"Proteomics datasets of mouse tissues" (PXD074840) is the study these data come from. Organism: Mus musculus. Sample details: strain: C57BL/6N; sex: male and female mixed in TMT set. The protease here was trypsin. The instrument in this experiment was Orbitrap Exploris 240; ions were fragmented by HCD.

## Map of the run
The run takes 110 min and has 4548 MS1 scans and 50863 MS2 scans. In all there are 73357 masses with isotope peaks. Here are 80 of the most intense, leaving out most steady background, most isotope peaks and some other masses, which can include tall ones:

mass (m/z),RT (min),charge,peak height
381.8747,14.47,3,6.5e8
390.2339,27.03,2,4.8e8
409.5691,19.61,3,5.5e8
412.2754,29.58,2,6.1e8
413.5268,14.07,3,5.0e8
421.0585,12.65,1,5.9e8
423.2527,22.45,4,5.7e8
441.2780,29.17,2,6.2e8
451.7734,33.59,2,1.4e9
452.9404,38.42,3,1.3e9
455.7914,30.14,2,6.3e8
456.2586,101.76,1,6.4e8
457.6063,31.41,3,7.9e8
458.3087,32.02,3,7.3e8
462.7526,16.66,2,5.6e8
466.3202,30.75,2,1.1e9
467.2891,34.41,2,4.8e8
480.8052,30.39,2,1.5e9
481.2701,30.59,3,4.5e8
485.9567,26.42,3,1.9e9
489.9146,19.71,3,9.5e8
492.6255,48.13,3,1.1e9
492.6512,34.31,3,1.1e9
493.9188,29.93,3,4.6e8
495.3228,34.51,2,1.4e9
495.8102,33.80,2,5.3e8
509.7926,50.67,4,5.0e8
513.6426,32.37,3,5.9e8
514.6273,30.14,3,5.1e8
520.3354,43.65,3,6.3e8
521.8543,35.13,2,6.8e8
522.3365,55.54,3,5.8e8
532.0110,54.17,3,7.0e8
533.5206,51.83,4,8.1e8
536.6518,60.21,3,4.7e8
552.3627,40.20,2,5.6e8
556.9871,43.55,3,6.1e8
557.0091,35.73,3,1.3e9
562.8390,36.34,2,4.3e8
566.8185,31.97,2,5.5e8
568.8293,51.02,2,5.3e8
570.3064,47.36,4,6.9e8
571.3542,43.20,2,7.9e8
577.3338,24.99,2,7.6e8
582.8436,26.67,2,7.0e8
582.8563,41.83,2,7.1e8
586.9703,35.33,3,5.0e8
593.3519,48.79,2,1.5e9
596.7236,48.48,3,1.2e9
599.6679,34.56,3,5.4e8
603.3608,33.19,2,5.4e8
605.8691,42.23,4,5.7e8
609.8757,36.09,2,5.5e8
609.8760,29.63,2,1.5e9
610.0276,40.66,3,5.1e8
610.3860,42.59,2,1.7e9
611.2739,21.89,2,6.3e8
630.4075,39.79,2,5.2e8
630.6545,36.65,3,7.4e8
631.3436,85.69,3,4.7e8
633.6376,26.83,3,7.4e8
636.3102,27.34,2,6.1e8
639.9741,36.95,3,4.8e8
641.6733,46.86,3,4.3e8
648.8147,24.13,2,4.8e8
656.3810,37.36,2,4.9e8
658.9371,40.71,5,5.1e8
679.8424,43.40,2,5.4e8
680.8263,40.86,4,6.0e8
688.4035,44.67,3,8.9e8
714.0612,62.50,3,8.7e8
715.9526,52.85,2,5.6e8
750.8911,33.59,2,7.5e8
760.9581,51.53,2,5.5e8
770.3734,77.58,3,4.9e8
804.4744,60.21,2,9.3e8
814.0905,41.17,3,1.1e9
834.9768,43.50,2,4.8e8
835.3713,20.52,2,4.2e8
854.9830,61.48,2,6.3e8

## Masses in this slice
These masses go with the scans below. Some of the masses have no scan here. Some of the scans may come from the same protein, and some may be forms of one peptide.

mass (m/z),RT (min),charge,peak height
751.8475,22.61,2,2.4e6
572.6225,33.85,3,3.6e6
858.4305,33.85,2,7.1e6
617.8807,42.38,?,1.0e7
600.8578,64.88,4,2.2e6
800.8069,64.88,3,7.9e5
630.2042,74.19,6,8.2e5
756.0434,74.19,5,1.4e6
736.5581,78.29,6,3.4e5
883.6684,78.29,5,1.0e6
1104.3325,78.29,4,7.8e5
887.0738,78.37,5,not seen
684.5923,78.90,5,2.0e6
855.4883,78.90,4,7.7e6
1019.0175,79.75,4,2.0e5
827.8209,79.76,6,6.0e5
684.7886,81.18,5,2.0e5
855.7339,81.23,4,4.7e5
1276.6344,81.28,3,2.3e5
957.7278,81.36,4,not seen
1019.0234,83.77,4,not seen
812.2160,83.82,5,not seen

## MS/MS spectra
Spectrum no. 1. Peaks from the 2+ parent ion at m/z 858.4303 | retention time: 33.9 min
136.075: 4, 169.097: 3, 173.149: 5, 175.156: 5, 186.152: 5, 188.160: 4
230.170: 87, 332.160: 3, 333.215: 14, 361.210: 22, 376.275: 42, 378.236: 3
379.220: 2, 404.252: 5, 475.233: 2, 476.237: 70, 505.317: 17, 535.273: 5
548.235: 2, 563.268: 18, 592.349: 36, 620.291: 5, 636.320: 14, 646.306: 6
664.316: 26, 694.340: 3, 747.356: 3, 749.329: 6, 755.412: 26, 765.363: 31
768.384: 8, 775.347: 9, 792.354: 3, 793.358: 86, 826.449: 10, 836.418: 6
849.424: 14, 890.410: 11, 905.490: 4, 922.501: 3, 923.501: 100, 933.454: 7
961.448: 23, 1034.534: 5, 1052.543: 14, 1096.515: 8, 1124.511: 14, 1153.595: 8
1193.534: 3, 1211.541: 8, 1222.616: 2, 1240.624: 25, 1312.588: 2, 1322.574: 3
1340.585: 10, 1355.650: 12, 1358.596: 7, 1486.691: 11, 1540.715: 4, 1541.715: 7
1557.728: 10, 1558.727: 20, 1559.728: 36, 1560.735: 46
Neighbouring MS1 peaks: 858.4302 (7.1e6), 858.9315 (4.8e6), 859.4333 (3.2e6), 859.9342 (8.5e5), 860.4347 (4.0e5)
Ion assignments: y1 376.275, y2 505.317, y3 592.349, y4 755.412, y5 826.449, y6 923.501, y7 1052.543, y8 1153.595, y9 1240.624, y10 1355.650, b1 361.210, b2 476.237, b3 563.268, b4 664.316, b5 793.358, b6 890.410, b7 961.448, b8 1124.511, b9 1211.541, b10 1340.585, y6-H2O 905.490, y7-H2O 1034.534, y9-H2O 1222.616, b4-H2O 646.306, b5-H2O 775.347, b9-H2O 1193.534, b10-H2O 1322.574, a1 333.215, a3 535.273, a4 636.320, a5 765.363, a7 933.454, a8 1096.515, a10 1312.588, parent-H2O²⁺ 849.424, internal-PA 169.097, internal-PAY 332.160, internal-PAYSE 548.235, imm. Y 136.075, cleaved tag 230.170
Call: (tmt)-MDSTEPAYSEK(tmt) (confident, 99%)

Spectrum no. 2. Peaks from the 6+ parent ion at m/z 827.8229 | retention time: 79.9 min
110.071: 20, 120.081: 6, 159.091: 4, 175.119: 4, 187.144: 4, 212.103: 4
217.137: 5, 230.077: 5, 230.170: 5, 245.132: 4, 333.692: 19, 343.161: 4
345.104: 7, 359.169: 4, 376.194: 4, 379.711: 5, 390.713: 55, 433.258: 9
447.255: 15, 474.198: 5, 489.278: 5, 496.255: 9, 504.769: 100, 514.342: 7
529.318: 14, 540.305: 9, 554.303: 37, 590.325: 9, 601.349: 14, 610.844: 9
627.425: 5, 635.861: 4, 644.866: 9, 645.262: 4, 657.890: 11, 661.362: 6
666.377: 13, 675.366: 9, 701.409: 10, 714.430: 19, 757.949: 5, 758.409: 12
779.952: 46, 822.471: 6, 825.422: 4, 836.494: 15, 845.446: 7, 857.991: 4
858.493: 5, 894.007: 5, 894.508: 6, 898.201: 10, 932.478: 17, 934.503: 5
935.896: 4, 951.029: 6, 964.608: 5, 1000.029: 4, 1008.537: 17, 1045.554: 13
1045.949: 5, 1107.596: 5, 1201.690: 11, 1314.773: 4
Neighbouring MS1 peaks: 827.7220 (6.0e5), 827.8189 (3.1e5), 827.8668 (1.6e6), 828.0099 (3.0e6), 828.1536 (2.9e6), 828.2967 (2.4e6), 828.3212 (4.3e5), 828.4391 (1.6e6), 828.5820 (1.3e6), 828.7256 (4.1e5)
Ion assignments: y12²⁺ 964.608, y19³⁺ 898.201, y20³⁺ 935.896, b8 1201.690, b8²⁺ 601.349, b9²⁺ 644.866, b10²⁺ 701.409, b11²⁺ 757.949, b12²⁺ 822.471, b13²⁺ 857.991, y6-NH3²⁺ 489.278, b9-H2O²⁺ 635.861, cleaved tag 230.170, b13²⁺ M+1 858.493
Call: (tmt)-K(tmt)EGNASGVSLLEALDTILPPTRPTDK(tmt)PLRLPLQDVYK(tmt) (probable, 90%)

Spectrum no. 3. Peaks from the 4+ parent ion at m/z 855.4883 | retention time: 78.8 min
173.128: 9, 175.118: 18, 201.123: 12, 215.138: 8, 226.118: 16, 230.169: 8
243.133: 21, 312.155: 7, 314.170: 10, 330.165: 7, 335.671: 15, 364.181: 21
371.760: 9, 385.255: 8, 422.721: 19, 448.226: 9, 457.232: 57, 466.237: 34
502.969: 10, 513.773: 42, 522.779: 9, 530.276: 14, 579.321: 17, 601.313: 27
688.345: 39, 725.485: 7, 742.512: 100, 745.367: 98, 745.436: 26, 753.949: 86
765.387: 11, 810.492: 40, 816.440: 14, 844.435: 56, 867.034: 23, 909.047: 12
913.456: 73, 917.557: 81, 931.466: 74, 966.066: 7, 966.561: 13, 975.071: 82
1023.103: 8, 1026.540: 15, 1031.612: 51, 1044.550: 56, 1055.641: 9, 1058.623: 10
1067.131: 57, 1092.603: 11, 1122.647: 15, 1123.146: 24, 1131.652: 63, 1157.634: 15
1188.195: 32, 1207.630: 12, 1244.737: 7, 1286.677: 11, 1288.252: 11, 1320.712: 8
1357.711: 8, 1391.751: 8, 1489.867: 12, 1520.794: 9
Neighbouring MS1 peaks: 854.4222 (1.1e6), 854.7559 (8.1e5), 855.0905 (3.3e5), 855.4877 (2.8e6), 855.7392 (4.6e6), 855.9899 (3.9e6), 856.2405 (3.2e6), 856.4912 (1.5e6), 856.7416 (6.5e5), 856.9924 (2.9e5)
Ion assignments: y1 175.118, y3 385.255, y4 742.512, y4²⁺ 371.760, y7 1055.641, y11²⁺ 753.949, y11³⁺ 502.969, y12²⁺ 810.492, y13²⁺ 867.034, y14²⁺ 917.557, y15²⁺ 975.071, y16²⁺ 1031.612, y17²⁺ 1067.131, y18²⁺ 1131.652, y19²⁺ 1188.195, y20²⁺ 1244.737, y21²⁺ 1288.252, b3 530.276, b4 601.313, b5 688.345, b6 745.367, b7 844.435, b8 931.466, b9 1044.550, b10 1157.634, b11 1286.677, b12 1357.711, y4-NH3 725.485, y11-NH3 1489.867, y11-NH3²⁺ 745.436, y14-NH3²⁺ 909.047, y15-H2O²⁺ 966.066, y15-NH3²⁺ 966.561, y16-NH3²⁺ 1023.103, y17-NH3²⁺ 1058.623, y18-H2O²⁺ 1122.647, y18-NH3²⁺ 1123.146, b8-H2O 913.456, b9-H2O 1026.540, a7 816.440, internal-SL-CO 173.128, internal-SL 201.123, internal-TI 215.138, internal-LE 243.133, internal-LDT-H2O 312.155, internal-LEA 314.170, internal-LDT 330.165, cleaved tag 230.169
Call: (tmt)-EGNASGVSLLEALDTILPPTRPTDK(tmt)PLR (confident, 99%)

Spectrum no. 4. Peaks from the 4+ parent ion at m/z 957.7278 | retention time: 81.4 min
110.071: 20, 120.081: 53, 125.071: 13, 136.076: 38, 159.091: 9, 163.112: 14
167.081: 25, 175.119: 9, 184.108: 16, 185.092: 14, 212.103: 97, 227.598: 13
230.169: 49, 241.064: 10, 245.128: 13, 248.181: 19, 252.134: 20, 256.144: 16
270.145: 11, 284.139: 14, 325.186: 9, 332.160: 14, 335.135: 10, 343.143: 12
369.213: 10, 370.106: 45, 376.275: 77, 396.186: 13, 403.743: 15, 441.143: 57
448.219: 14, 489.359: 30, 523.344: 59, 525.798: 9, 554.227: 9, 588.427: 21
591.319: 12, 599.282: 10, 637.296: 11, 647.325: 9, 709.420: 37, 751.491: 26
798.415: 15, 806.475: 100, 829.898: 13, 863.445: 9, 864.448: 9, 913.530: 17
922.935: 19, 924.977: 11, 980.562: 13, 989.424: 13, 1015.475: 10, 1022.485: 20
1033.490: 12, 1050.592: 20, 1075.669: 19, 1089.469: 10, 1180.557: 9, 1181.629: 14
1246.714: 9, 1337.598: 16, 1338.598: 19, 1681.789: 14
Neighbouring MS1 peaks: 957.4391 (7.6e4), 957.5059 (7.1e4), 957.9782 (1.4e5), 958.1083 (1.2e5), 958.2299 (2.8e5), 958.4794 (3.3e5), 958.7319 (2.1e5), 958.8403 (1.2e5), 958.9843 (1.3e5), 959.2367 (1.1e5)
Ion assignments: y1 376.275, y2 523.344, y3 709.420, y4 806.475, y4²⁺ 403.743, b4 448.219, b6-NH3 599.282, b8-H2O 798.415, internal-PAT-H2O 252.134, internal-PAT 270.145, internal-GYN 335.135, internal-PNM 343.143, internal-PATV 369.213, internal-PSPN 396.186, imm. H 110.071, imm. F 120.081, imm. Y 136.076, imm. W 159.091, cleaved tag 230.169
Call: IGYNPATVPFVPISGWHGDNMLEPSPNMPWFK(tmt) (possible, 60%)

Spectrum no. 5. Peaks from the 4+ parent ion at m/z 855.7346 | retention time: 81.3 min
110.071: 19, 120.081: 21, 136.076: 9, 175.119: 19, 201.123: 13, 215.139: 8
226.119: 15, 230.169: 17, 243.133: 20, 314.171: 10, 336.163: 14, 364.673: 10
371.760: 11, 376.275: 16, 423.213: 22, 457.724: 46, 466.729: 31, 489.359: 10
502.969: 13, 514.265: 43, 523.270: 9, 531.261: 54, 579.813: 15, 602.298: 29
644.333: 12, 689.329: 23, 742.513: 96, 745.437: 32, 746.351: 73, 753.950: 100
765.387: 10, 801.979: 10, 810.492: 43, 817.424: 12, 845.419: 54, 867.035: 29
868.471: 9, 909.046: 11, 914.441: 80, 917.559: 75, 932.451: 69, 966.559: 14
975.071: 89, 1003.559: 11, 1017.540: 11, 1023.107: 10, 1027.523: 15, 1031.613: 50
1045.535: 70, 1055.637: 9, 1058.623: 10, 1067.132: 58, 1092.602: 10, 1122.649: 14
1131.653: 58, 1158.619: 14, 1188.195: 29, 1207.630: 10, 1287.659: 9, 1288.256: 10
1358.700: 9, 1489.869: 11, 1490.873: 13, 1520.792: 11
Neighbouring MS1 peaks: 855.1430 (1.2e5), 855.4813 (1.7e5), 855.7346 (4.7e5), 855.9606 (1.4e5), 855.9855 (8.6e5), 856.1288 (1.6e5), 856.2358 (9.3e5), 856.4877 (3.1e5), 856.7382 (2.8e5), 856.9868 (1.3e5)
Against scan 3, the neutral mass is about 0.99 Da heavier. Shared peaks include scan 3's y13²⁺, y14²⁺, y15²⁺, y16²⁺, y17²⁺, y18²⁺, y19²⁺ and y21²⁺. Shifted by that mass: scan 3's b3 to 531.261, b4 to 602.298, b5 to 689.329, b6 to 746.351, b7 to 845.419.
Ion assignments: y1 175.119, y4 742.513, y4²⁺ 371.760, y7 1055.637, y11²⁺ 753.950, y11³⁺ 502.969, y12²⁺ 810.492, y13²⁺ 867.035, y14²⁺ 917.559, y15²⁺ 975.071, y16²⁺ 1031.613, y17²⁺ 1067.132, y18²⁺ 1131.653, y19²⁺ 1188.195, y21²⁺ 1288.256, b3 531.261, b4 602.298, b5 689.329, b6 746.351, b7 845.419, b8 932.451, b9 1045.535, b10 1158.619, b11 1287.659, b12 1358.700, y11-NH3 1489.869, y11-NH3²⁺ 745.437, y12-NH3²⁺ 801.979, y14-NH3²⁺ 909.046, y15-NH3²⁺ 966.559, y16-NH3²⁺ 1023.107, y17-NH3²⁺ 1058.623, y18-H2O²⁺ 1122.649, b8-H2O 914.441, b9-H2O 1027.523, a7 817.424, a9 1017.540, internal-SL 201.123, internal-TI 215.139, internal-LE 243.133, internal-LEA 314.171, cleaved tag 230.169, y11-NH3 M+1 1490.873
Call: (tmt)-EGN(deam)ASGVSLLEALDTILPPTRPTDK(tmt)PLR (probable, 95%)

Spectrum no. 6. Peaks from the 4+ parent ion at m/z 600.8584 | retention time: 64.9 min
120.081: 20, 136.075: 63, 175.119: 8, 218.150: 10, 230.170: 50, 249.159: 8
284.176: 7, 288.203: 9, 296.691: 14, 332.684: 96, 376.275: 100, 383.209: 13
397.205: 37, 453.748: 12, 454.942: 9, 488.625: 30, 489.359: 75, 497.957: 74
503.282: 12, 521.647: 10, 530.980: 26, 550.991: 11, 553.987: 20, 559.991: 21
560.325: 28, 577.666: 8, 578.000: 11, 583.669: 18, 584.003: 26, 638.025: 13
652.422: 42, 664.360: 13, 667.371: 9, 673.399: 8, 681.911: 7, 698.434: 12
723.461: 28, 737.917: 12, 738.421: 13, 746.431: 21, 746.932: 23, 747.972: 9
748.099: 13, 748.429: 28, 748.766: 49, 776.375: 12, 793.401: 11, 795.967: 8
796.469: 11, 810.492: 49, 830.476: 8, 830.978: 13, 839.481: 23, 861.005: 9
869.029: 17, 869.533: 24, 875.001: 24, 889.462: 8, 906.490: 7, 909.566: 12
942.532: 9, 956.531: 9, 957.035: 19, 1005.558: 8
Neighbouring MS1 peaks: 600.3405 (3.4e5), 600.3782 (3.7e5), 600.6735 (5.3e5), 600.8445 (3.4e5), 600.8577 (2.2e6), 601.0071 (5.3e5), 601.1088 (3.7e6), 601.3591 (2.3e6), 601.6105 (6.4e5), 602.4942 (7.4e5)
Ion assignments: y1 376.275, y2 489.359, y3 652.422, y4 723.461, y5 810.492, y6 909.566, y8²⁺ 698.434, y9²⁺ 747.972, y11²⁺ 869.029, b3 664.360, b3²⁺ 332.684, b4 793.401, b4²⁺ 397.205, b5 906.490, b5²⁺ 453.748, b6 1005.558, b6²⁺ 503.282, b7²⁺ 681.911, b7³⁺ 454.942, b8²⁺ 746.431, b8³⁺ 497.957, b9²⁺ 795.967, b9³⁺ 530.980, b10²⁺ 839.481, b10³⁺ 559.991, b11²⁺ 875.001, b11³⁺ 583.669, b12²⁺ 956.531, b12³⁺ 638.025, b4-NH3 776.375, b5-NH3 889.462, b7-NH3²⁺ 673.399, b8-NH3²⁺ 737.917, b10-H2O²⁺ 830.476, imm. Y 136.075, cleaved tag 230.170, b10³⁺ M+1 560.325, b11³⁺ M+1 584.003, b8-NH3²⁺ M+1 738.421, b8²⁺ M+1 746.932, b9²⁺ M+1 796.469, b10-H2O²⁺ M+1 830.978, y11²⁺ M+1 869.533, b12²⁺ M+1 957.035
Call: (tmt)-RYDEIVK(tmt)EVSAYIK(tmt) (confident, 99%)

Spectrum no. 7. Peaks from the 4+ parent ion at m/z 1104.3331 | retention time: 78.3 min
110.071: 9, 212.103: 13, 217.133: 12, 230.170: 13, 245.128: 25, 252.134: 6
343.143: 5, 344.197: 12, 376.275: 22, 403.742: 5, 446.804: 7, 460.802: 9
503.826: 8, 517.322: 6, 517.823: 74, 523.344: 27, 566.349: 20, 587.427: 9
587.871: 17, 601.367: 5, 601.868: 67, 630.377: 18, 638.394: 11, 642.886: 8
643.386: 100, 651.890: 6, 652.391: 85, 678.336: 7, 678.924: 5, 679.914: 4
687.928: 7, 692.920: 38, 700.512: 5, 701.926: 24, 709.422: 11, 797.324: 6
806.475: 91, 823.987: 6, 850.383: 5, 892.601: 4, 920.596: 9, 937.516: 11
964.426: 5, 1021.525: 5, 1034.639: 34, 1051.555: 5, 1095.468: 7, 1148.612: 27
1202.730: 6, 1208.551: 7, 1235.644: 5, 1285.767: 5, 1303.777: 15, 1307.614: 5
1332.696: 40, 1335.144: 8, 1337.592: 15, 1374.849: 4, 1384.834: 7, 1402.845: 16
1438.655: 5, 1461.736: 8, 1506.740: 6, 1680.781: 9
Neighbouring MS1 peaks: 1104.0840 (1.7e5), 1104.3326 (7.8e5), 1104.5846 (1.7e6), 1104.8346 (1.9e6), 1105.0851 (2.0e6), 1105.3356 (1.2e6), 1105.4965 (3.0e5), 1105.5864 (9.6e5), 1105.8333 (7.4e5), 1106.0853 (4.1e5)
Ion assignments: y1 376.275, y2 523.344, y3 709.422, y4 806.475, y4²⁺ 403.742, y5 937.516, y6 1051.555, y7 1148.612, y8 1235.644, y9 1332.696, y10 1461.736, y21²⁺ 1335.144, y24²⁺ 1506.740, b1 587.427, b2 700.512, b4 920.596, b4²⁺ 460.802, b5 1034.639, b5²⁺ 517.823, b6²⁺ 566.349, b7 1202.730, b7²⁺ 601.868, b8 1303.777, b8²⁺ 652.391, b9 1402.845, b9²⁺ 701.926, b11²⁺ 823.987, b8-H2O 1285.767, b8-H2O²⁺ 643.386, b9-H2O 1384.834, b9-H2O²⁺ 692.920, a4 892.601, a9 1374.849, internal-NP 212.103, internal-PF-CO 217.133, internal-PF 245.128, internal-PNM 343.143, internal-VPF 344.197, internal-PISGWH 678.336, imm. H 110.071, cleaved tag 230.170
Call: (tmt)-K(tmt)IGYNPATVPFVPISGWHGDNMLEPSPNMPWFK(tmt) (confident, 99%)

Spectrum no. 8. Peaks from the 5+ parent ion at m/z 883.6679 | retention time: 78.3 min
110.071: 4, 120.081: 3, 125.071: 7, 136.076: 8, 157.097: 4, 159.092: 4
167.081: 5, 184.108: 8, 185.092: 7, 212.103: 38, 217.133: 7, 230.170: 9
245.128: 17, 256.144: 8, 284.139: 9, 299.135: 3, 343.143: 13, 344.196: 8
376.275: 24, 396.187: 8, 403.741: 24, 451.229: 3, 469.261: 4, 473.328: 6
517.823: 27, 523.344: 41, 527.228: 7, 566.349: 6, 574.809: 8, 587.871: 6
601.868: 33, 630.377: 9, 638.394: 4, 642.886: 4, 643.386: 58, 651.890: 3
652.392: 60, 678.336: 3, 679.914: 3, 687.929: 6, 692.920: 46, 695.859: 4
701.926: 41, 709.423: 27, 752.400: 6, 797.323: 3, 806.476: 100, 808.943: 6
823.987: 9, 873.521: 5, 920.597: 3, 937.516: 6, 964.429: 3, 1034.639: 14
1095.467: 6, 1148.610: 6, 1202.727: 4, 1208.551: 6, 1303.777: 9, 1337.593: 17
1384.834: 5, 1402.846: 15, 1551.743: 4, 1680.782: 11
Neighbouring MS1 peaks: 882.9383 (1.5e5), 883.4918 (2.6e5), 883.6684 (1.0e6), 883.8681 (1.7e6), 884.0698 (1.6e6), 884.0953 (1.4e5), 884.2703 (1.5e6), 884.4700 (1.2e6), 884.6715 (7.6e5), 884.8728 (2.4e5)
The same neutral mass as scan 7, in a different charge state and at about the same time. The peaks in common include scan 7's b11²⁺, y1, y2, y3, y4, y4²⁺, y5 and y7.
Ion assignments: y1 376.275, y2 523.344, y3 709.423, y4 806.476, y4²⁺ 403.741, y5 937.516, y5²⁺ 469.261, y7 1148.610, y7²⁺ 574.809, b4 920.597, b5 1034.639, b5²⁺ 517.823, b6²⁺ 566.349, b7 1202.727, b7²⁺ 601.868, b8 1303.777, b8²⁺ 652.392, b9 1402.846, b9²⁺ 701.926, b11²⁺ 823.987, b12²⁺ 873.521, b8-H2O²⁺ 643.386, b9-H2O 1384.834, b9-H2O²⁺ 692.920, internal-PS-CO 157.097, internal-PS-H2O 167.081, internal-NP-CO 184.108, internal-PS 185.092, internal-NP 212.103, internal-PF-CO 217.133, internal-PF 245.128, internal-PW-CO 256.144, internal-PW 284.139, internal-SPN 299.135, internal-PNM 343.143, internal-VPF 344.196, internal-PSPN 396.187, internal-PSPNM 527.228, internal-PISGWH 678.336, imm. H 110.071, imm. F 120.081, imm. Y 136.076, imm. W 159.092, cleaved tag 230.170
Call: (tmt)-K(tmt)IGYNPATVPFVPISGWHGDNMLEPSPNMPWFK(tmt) (probable, 90%)

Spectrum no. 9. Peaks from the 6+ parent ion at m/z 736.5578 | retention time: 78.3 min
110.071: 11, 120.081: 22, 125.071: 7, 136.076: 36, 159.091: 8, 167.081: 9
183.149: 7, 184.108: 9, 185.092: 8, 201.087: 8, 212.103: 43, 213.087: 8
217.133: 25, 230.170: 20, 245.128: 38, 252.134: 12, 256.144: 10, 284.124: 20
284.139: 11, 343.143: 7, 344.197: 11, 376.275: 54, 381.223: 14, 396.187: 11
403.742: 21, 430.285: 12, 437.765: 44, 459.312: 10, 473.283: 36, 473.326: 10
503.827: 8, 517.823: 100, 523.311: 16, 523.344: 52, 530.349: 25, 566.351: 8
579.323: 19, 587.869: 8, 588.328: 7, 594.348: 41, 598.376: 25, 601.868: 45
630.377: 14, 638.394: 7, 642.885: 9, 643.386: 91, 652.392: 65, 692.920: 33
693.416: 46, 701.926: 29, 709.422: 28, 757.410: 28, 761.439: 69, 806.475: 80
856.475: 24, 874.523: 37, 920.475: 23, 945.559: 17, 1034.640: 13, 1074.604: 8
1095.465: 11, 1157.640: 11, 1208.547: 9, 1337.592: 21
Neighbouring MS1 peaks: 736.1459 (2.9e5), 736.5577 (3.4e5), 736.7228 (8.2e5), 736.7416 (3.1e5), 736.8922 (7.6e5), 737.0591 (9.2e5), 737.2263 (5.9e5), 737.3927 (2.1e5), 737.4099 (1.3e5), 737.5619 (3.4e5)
Same neutral mass as scan 8, at another charge and at about the same time. The peaks in common include scan 8's b7²⁺, b8²⁺, b9²⁺, y1, y2, y3, y4 and y4²⁺.
Ion assignments: y1 376.275, y2 523.344, y3 709.422, y4 806.475, y4²⁺ 403.742, b5 1034.640, b5²⁺ 517.823, b6²⁺ 566.351, b7²⁺ 601.868, b8²⁺ 652.392, b9²⁺ 701.926, b8-H2O²⁺ 643.386, b9-H2O²⁺ 692.920, b9-NH3²⁺ 693.416, internal-PS-H2O 167.081, internal-NP-CO 184.108, internal-PS 185.092, internal-NP 212.103, internal-PF-CO 217.133, internal-PF 245.128, internal-PW-CO 256.144, internal-PW 284.139, internal-PNM 343.143, internal-VPF 344.197, internal-PSPN 396.187, imm. H 110.071, imm. F 120.081, imm. Y 136.076, imm. W 159.091, cleaved tag 230.170
Call: (tmt)-K(tmt)IGYNPATVPFVPISGWHGDNMLEPSPNMPWFK(tmt) (probable, 90%)
Looks chimeric with: (tmt)-SIPAYLAETLYYAM(ox)K(tmt)/3 at m/z 736.74, with b2 430.285, y2 523.311, y3 594.348, b4 598.376, y4 757.410, b5 761.439, b6 874.523, y5 920.475, b7 945.559, b8 1074.604

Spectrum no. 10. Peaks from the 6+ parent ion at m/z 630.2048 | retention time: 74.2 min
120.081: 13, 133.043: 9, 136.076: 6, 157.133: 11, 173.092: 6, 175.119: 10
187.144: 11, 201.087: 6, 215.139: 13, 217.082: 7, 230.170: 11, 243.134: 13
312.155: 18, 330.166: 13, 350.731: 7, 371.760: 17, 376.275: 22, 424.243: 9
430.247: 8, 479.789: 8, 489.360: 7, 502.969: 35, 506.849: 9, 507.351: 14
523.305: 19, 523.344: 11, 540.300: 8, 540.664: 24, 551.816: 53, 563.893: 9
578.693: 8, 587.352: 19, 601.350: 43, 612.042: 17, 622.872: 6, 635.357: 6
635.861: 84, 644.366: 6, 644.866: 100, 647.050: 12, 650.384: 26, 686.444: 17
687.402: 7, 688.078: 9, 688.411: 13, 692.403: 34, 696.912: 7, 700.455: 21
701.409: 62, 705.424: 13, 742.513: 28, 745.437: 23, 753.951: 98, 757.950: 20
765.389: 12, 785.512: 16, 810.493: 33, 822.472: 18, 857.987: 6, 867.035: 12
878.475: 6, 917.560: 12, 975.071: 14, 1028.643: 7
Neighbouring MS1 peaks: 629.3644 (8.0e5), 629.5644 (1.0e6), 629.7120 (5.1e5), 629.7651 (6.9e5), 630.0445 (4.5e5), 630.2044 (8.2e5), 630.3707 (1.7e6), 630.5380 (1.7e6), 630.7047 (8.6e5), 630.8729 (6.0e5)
Relative to scan 3, this peptide measures about 357.26 Da heavier. The peaks in common include scan 3's y4, y4²⁺, y11²⁺, y11³⁺, y12²⁺, y13²⁺, y14²⁺ and y15²⁺.
Ion assignments: y1 175.119, y4 742.513, y4²⁺ 371.760, y10²⁺ 705.424, y11²⁺ 753.951, y11³⁺ 502.969, y12²⁺ 810.493, y12³⁺ 540.664, y13²⁺ 867.035, y14²⁺ 917.560, y14³⁺ 612.042, y15²⁺ 975.071, y15³⁺ 650.384, y16³⁺ 688.078, b5²⁺ 479.789, b6²⁺ 523.305, b7²⁺ 551.816, b8²⁺ 601.350, b9²⁺ 644.866, b10²⁺ 701.409, b11²⁺ 757.950, b12²⁺ 822.472, b13²⁺ 857.987, y10-NH3²⁺ 696.912, y11-NH3²⁺ 745.437, b9-H2O²⁺ 635.861, b10-H2O²⁺ 692.403, internal-EA-CO 173.092, internal-TI-CO 187.144, internal-EA 201.087, internal-TI 215.139, internal-DT 217.082, internal-LE 243.134, internal-LDT-H2O 312.155, internal-LDT 330.166, cleaved tag 230.170, y16³⁺ M+1 688.411
Call: (tmt)-K(tmt)EGNASGVSLLEALDTILPPTRPTDK(tmt)PLR (confident, 98%)

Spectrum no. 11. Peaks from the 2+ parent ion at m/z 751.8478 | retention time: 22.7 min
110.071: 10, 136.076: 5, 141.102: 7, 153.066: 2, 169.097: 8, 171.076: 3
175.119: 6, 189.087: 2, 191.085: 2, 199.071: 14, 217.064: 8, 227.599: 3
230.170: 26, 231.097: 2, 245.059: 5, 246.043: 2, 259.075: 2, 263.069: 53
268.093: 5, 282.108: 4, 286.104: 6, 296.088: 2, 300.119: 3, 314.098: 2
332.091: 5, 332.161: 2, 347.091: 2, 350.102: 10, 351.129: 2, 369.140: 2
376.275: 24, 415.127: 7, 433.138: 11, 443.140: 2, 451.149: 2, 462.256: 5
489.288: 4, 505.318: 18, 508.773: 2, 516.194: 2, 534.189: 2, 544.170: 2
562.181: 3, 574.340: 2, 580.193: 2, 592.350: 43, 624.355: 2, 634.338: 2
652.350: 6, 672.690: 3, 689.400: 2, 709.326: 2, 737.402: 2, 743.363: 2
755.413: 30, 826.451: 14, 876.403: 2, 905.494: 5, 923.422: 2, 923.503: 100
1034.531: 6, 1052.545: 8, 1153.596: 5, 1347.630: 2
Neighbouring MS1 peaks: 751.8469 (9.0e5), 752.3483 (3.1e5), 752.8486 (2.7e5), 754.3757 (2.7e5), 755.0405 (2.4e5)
Relative to scan 1, this peptide measures about 213.16 Da lighter. Recurring here: that scan's y1, y2, y3, y4, y5, y6, y7 and y8. Shifted by that mass: that scan's b2 to 263.069, b3 to 350.102, b4 to 451.149, b5 to 580.193.
Ion assignments: y1 376.275, y2 505.318, y3 592.350, y4 755.413, y5 826.451, y6 923.503, y6²⁺ 462.256, y7 1052.545, y8 1153.596, b2 263.069, b3 350.102, b4 451.149, b5 580.193, y3-H2O 574.340, y4-H2O 737.402, y6-H2O 905.494, y7-H2O 1034.531, b2-CH4SO 199.071, b2-H2O 245.059, b3-CH4SO 286.104, b3-H2O 332.091, b4-H2O 433.138, b5-CH4SO 516.194, b5-H2O 562.181, internal-PA-CO 141.102, internal-PA 169.097, internal-ST-H2O 171.076, internal-ST 189.087, internal-TE 231.097, internal-PAY 332.161, imm. Y 136.076, cleaved tag 230.170
Call: M(ox)DSTEPAYSEK(tmt) (confident, 99%)

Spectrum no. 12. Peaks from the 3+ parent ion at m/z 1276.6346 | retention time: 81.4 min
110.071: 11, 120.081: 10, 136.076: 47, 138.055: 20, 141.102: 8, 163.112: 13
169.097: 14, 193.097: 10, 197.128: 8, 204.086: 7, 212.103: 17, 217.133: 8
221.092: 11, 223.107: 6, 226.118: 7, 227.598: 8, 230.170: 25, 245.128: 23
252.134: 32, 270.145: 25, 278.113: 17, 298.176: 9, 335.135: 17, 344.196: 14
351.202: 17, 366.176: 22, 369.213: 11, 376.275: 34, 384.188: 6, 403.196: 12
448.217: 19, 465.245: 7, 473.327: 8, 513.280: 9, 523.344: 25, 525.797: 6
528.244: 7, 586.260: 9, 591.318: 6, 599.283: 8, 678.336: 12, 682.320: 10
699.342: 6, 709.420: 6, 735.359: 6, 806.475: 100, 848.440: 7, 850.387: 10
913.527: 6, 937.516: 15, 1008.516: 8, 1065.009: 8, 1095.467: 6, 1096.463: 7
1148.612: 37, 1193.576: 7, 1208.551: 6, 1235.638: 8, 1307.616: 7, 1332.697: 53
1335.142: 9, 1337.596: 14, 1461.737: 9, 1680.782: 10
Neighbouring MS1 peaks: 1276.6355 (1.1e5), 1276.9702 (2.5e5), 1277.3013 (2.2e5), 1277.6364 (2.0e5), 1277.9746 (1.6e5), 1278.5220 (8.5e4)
Compared with scan 8, the neutral mass is about 586.42 Da lighter. Recurring here: scan 8's y1, y2, y3, y4, y5 and y7. Shifted by that mass: scan 8's b5 to 448.217 (b4 here).
Ion assignments: y1 376.275, y2 523.344, y3 709.420, y4 806.475, y5 937.516, y7 1148.612, y8 1235.638, y9 1332.697, y10 1461.737, y16²⁺ 1065.009, y21²⁺ 1335.142, b4 448.217, b5-NH3 528.244, b6-NH3 599.283, b7-H2O 699.342, internal-PA-CO 141.102, internal-PA 169.097, internal-GY-CO 193.097, internal-VP 197.128, internal-NP 212.103, internal-PF-CO 217.133, internal-GY 221.092, internal-PF 245.128, internal-PAT-H2O 252.134, internal-PAT 270.145, internal-YN 278.113, internal-TVP 298.176, internal-GYN 335.135, internal-VPF 344.196, internal-PATV 369.213, internal-NPAT 384.188, internal-PISGWH 678.336, imm. H 110.071, imm. F 120.081, imm. Y 136.076, cleaved tag 230.170
Call: IGYNPATVPFVPISGWHGDNMLEPSPNMPWFK(tmt) (probable, 90%)

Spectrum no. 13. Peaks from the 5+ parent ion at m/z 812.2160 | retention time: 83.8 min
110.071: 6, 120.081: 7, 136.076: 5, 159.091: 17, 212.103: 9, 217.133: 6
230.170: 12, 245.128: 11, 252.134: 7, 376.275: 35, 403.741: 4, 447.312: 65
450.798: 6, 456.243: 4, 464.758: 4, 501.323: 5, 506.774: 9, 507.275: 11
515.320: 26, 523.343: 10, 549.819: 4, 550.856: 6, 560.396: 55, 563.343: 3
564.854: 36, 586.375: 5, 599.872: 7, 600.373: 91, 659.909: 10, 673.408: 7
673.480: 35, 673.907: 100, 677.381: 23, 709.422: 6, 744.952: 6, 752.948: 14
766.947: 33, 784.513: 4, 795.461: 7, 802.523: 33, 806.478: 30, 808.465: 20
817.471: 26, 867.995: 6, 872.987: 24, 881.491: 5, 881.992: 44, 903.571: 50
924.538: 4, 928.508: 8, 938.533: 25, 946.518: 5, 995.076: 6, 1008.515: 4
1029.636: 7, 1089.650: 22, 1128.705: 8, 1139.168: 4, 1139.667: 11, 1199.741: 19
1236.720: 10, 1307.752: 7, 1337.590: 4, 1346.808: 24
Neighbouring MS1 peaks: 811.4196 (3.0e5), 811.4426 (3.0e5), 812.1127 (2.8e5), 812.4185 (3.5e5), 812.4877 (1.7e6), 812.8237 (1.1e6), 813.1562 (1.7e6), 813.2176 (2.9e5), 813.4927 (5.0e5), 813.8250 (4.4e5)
Compared with scan 12, the neutral mass is about 229.16 Da heavier. Recurring here: scan 12's y1, y2, y3 and y4. Shifted by that mass: that scan's b4 to 677.381.
Ion assignments: y1 376.275, y2 523.343, y3 709.422, y4 806.478, y4²⁺ 403.741, b3 563.343, b4 677.381, b7 946.518, b7-H2O 928.508, imm. H 110.071, imm. F 120.081, imm. Y 136.076, imm. W 159.091, cleaved tag 230.170
Call: (tmt)-IGYNPATVPFVPISGWHGDNMLEPSPNMPWFK(tmt) (possible, 60%)
Looks chimeric with: (tmt)-LK(tmt)AEEVAFWTELLAK(tmt)/3 at m/z 812.49, with y2 447.312, y3 560.396, y4 673.480, y5 802.523, y6 903.571, b5 1029.636, y7 1089.650, b6 1128.705, b7 1199.741, y8 1236.720, y9 1307.752, b8 1346.808

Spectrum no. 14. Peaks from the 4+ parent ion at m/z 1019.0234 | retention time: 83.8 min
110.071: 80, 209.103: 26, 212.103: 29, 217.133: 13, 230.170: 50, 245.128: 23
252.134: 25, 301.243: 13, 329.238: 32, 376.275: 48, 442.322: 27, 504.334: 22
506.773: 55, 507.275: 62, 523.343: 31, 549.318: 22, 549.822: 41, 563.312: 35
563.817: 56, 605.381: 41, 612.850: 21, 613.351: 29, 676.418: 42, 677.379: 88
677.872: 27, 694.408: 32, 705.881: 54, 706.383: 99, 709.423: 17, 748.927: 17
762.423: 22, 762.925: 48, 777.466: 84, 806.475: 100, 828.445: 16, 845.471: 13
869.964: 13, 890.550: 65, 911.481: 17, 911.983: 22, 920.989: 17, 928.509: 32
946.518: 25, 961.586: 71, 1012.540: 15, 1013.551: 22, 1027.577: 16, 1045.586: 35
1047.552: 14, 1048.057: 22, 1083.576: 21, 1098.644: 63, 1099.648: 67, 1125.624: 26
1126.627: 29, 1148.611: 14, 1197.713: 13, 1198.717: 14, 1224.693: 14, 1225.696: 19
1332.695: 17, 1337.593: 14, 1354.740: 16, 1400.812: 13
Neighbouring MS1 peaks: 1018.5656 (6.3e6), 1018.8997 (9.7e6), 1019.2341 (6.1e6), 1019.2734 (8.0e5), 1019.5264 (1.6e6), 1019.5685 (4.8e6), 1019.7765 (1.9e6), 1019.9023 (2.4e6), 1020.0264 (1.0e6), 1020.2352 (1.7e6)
Compared with scan 12, this peptide measures about 245.18 Da heavier. Recurring here: that scan's y1, y2, y3, y4, y7 and y9.
Ion assignments: y1 376.275, y2 523.343, y3 709.423, y4 806.475, y7 1148.611, y9 1332.695, b4 677.379, b6 845.471, b7 946.518, b8 1045.586, b6-NH3 828.445, b7-H2O 928.509, b8-H2O 1027.577, imm. H 110.071, cleaved tag 230.170
Call: (tmt)-IGYNPATVPFVPISGWHGDNM(ox)LEPSPNMPWFK(tmt) (probable, 90%)
Looks chimeric with: (tmt)-VIHDNFGIVEGLMTTVHAITATQK(tmt)/3 at m/z 1018.57, with b2 442.322, y2 504.334, y3 605.381, y4 676.418, b4 694.408, y5 777.466, y6 890.550, y7 961.586, b7 1012.540, y8 1098.644, b8 1125.624, y9 1197.713, b9 1224.693

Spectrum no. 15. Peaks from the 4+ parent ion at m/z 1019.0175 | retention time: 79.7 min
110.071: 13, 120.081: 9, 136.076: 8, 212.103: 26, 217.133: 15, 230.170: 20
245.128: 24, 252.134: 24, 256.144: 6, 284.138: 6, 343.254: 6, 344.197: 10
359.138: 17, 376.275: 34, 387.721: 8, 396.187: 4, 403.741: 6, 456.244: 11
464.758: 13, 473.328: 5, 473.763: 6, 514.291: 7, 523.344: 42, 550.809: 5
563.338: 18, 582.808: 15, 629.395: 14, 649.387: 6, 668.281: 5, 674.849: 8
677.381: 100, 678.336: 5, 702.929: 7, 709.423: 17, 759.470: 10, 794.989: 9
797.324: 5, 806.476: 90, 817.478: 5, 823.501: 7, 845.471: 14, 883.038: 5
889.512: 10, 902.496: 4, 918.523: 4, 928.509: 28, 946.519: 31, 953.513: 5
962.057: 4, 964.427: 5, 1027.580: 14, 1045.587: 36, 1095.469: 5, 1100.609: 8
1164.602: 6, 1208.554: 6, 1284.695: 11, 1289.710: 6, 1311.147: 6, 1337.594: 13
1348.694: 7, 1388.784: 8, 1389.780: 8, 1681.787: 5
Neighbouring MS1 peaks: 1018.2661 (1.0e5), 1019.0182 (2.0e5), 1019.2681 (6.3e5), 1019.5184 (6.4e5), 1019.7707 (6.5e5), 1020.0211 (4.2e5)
Same precursor as scan 14, but 4 min earlier. A modification may sit on another residue here, which would move the fragments between the two sites. Shared peaks include that scan's b4, b6, b7, b8, y1, y2, y3 and y4.
Ion assignments: y1 376.275, y2 523.344, y3 709.423, y4 806.476, y4²⁺ 403.741, y5 953.513, y7 1164.602, y7²⁺ 582.808, y9 1348.694, y9²⁺ 674.849, b1 343.254, b3 563.338, b4 677.381, b6 845.471, b7 946.519, b8 1045.587, b10 1289.710, b11 1388.784, y5-CH4SO 889.512, y7-CH4SO 1100.609, y7-CH4SO²⁺ 550.809, y9-CH4SO 1284.695, b7-H2O 928.509, b8-H2O 1027.580, a4 649.387, a6 817.478, a7 918.523, internal-NP 212.103, internal-PF-CO 217.133, internal-PF 245.128, internal-PW-CO 256.144, internal-PW 284.138, internal-VPF 344.197, internal-PNM(ox) 359.138, internal-PSPN 396.187, internal-PISGWH 678.336, imm. H 110.071, imm. F 120.081, imm. Y 136.076, cleaved tag 230.170, b11 M+1 1389.780
Call: (tmt)-IGYNPATVPFVPISGWHGDNMLEPSPNM(ox)PWFK(tmt) (probable, 90%)

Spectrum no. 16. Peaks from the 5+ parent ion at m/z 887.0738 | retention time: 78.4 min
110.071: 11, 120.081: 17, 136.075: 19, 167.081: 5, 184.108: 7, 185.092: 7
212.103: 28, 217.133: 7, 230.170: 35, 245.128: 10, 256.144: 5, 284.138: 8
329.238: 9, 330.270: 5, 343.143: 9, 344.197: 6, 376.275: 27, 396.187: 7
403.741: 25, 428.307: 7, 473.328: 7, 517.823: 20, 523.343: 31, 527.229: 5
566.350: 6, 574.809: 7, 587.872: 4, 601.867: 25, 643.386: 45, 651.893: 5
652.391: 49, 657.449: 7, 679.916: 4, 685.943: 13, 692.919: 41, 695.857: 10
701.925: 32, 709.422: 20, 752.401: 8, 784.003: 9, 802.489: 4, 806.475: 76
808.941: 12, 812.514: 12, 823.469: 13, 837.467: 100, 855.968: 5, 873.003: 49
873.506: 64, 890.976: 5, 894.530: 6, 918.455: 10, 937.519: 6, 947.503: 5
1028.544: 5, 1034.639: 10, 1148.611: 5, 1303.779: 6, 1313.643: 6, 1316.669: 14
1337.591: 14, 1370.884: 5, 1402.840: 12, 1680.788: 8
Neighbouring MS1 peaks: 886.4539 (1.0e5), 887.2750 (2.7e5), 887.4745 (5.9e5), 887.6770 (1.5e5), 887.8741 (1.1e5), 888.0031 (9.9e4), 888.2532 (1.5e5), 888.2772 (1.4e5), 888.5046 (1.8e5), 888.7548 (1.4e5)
Ion assignments: y1 376.275, y2 523.343, y3 709.422, y4 806.475, y4²⁺ 403.741, y5 937.519, y7 1148.611, y7²⁺ 574.809, y13²⁺ 918.455, b5 1034.639, b5²⁺ 517.823, b6²⁺ 566.350, b7²⁺ 601.867, b8 1303.779, b8²⁺ 652.391, b9 1402.840, b9²⁺ 701.925, b8-H2O²⁺ 643.386, b9-H2O²⁺ 692.919, internal-PS-H2O 167.081, internal-NP-CO 184.108, internal-PS 185.092, internal-NP 212.103, internal-PF-CO 217.133, internal-PF 245.128, internal-PW-CO 256.144, internal-PW 284.138, internal-PNM 343.143, internal-VPF 344.197, internal-PSPN 396.187, internal-PSPNM 527.229, imm. H 110.071, imm. F 120.081, imm. Y 136.075, cleaved tag 230.170
Call: (tmt)-K(tmt)IGYNPATVPFVPISGWHGDNM(ox)LEPSPNMPWFK(tmt) picked at isotope +1 (possible, 60%); else (tmt)-K(tmt)IGYNPATVPFVPISGWHGDNMLEP(ox)SPNMPWFK(tmt) picked at isotope +1 (unlikely, 10%); else (tmt)-K(tmt)IGYNPATVPFVP(ox)ISGWHGDNMLEPSPNMPWFK(tmt) picked at isotope +1 (unlikely, 10%)
Same sequence; the site is what is uncertain.

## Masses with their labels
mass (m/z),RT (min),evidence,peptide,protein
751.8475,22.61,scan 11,M(ox)DSTEPAYSEK(tmt),Eef1a2
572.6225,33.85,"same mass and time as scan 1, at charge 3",(tmt)-MDSTEPAYSEK(tmt),Eef1a2
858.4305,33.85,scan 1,(tmt)-MDSTEPAYSEK(tmt),Eef1a2
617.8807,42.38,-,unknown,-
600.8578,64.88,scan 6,(tmt)-RYDEIVK(tmt)EVSAYIK(tmt),Eef1a2
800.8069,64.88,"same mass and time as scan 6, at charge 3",(tmt)-RYDEIVK(tmt)EVSAYIK(tmt),Eef1a2
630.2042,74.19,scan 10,(tmt)-K(tmt)EGNASGVSLLEALDTILPPTRPTDK(tmt)PLR,Eef1a2
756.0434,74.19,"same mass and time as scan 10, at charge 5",(tmt)-K(tmt)EGNASGVSLLEALDTILPPTRPTDK(tmt)PLR,Eef1a2
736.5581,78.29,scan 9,(tmt)-K(tmt)IGYNPATVPFVPISGWHGDNMLEPSPNMPWFK(tmt),Eef1a2
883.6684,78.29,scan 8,(tmt)-K(tmt)IGYNPATVPFVPISGWHGDNMLEPSPNMPWFK(tmt),Eef1a2
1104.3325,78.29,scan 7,(tmt)-K(tmt)IGYNPATVPFVPISGWHGDNMLEPSPNMPWFK(tmt),Eef1a2
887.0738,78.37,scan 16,(tmt)-K(tmt)IGYNPATVPFVPISGWHGDNM(ox)LEPSPNMPWFK(tmt) picked at isotope +1 (uncertain),"Eef1a2, if the peptide is right"
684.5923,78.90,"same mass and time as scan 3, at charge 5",(tmt)-EGNASGVSLLEALDTILPPTRPTDK(tmt)PLR,Eef1a2
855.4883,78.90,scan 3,(tmt)-EGNASGVSLLEALDTILPPTRPTDK(tmt)PLR,Eef1a2
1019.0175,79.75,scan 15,(tmt)-IGYNPATVPFVPISGWHGDNMLEPSPNM(ox)PWFK(tmt),Eef1a2
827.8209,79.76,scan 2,(tmt)-K(tmt)EGNASGVSLLEALDTILPPTRPTDK(tmt)PLRLPLQDVYK(tmt),Eef1a2
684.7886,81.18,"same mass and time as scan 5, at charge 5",(tmt)-EGN(deam)ASGVSLLEALDTILPPTRPTDK(tmt)PLR,Eef1a2
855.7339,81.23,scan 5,(tmt)-EGN(deam)ASGVSLLEALDTILPPTRPTDK(tmt)PLR,Eef1a2
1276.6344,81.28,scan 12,IGYNPATVPFVPISGWHGDNMLEPSPNMPWFK(tmt),Eef1a2
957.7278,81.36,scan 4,IGYNPATVPFVPISGWHGDNMLEPSPNMPWFK(tmt) (uncertain),"Eef1a2, if the peptide is right"
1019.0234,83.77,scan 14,(tmt)-IGYNPATVPFVPISGWHGDNM(ox)LEPSPNMPWFK(tmt),Eef1a2
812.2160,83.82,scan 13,(tmt)-IGYNPATVPFVPISGWHGDNMLEPSPNMPWFK(tmt) (uncertain),"Eef1a2, if the peptide is right"

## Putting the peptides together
- Scans 1, 2, 3, 5, 6, 7, 8, 9, 10, 11, 12, 14 and 15: 7 peptides of Elongation factor 1-alpha 2 (Eef1a2, P62631). These scans cover residues 155-212 and 219-255 of its 463 residues. Scans 4, 13 and 16 may belong here too.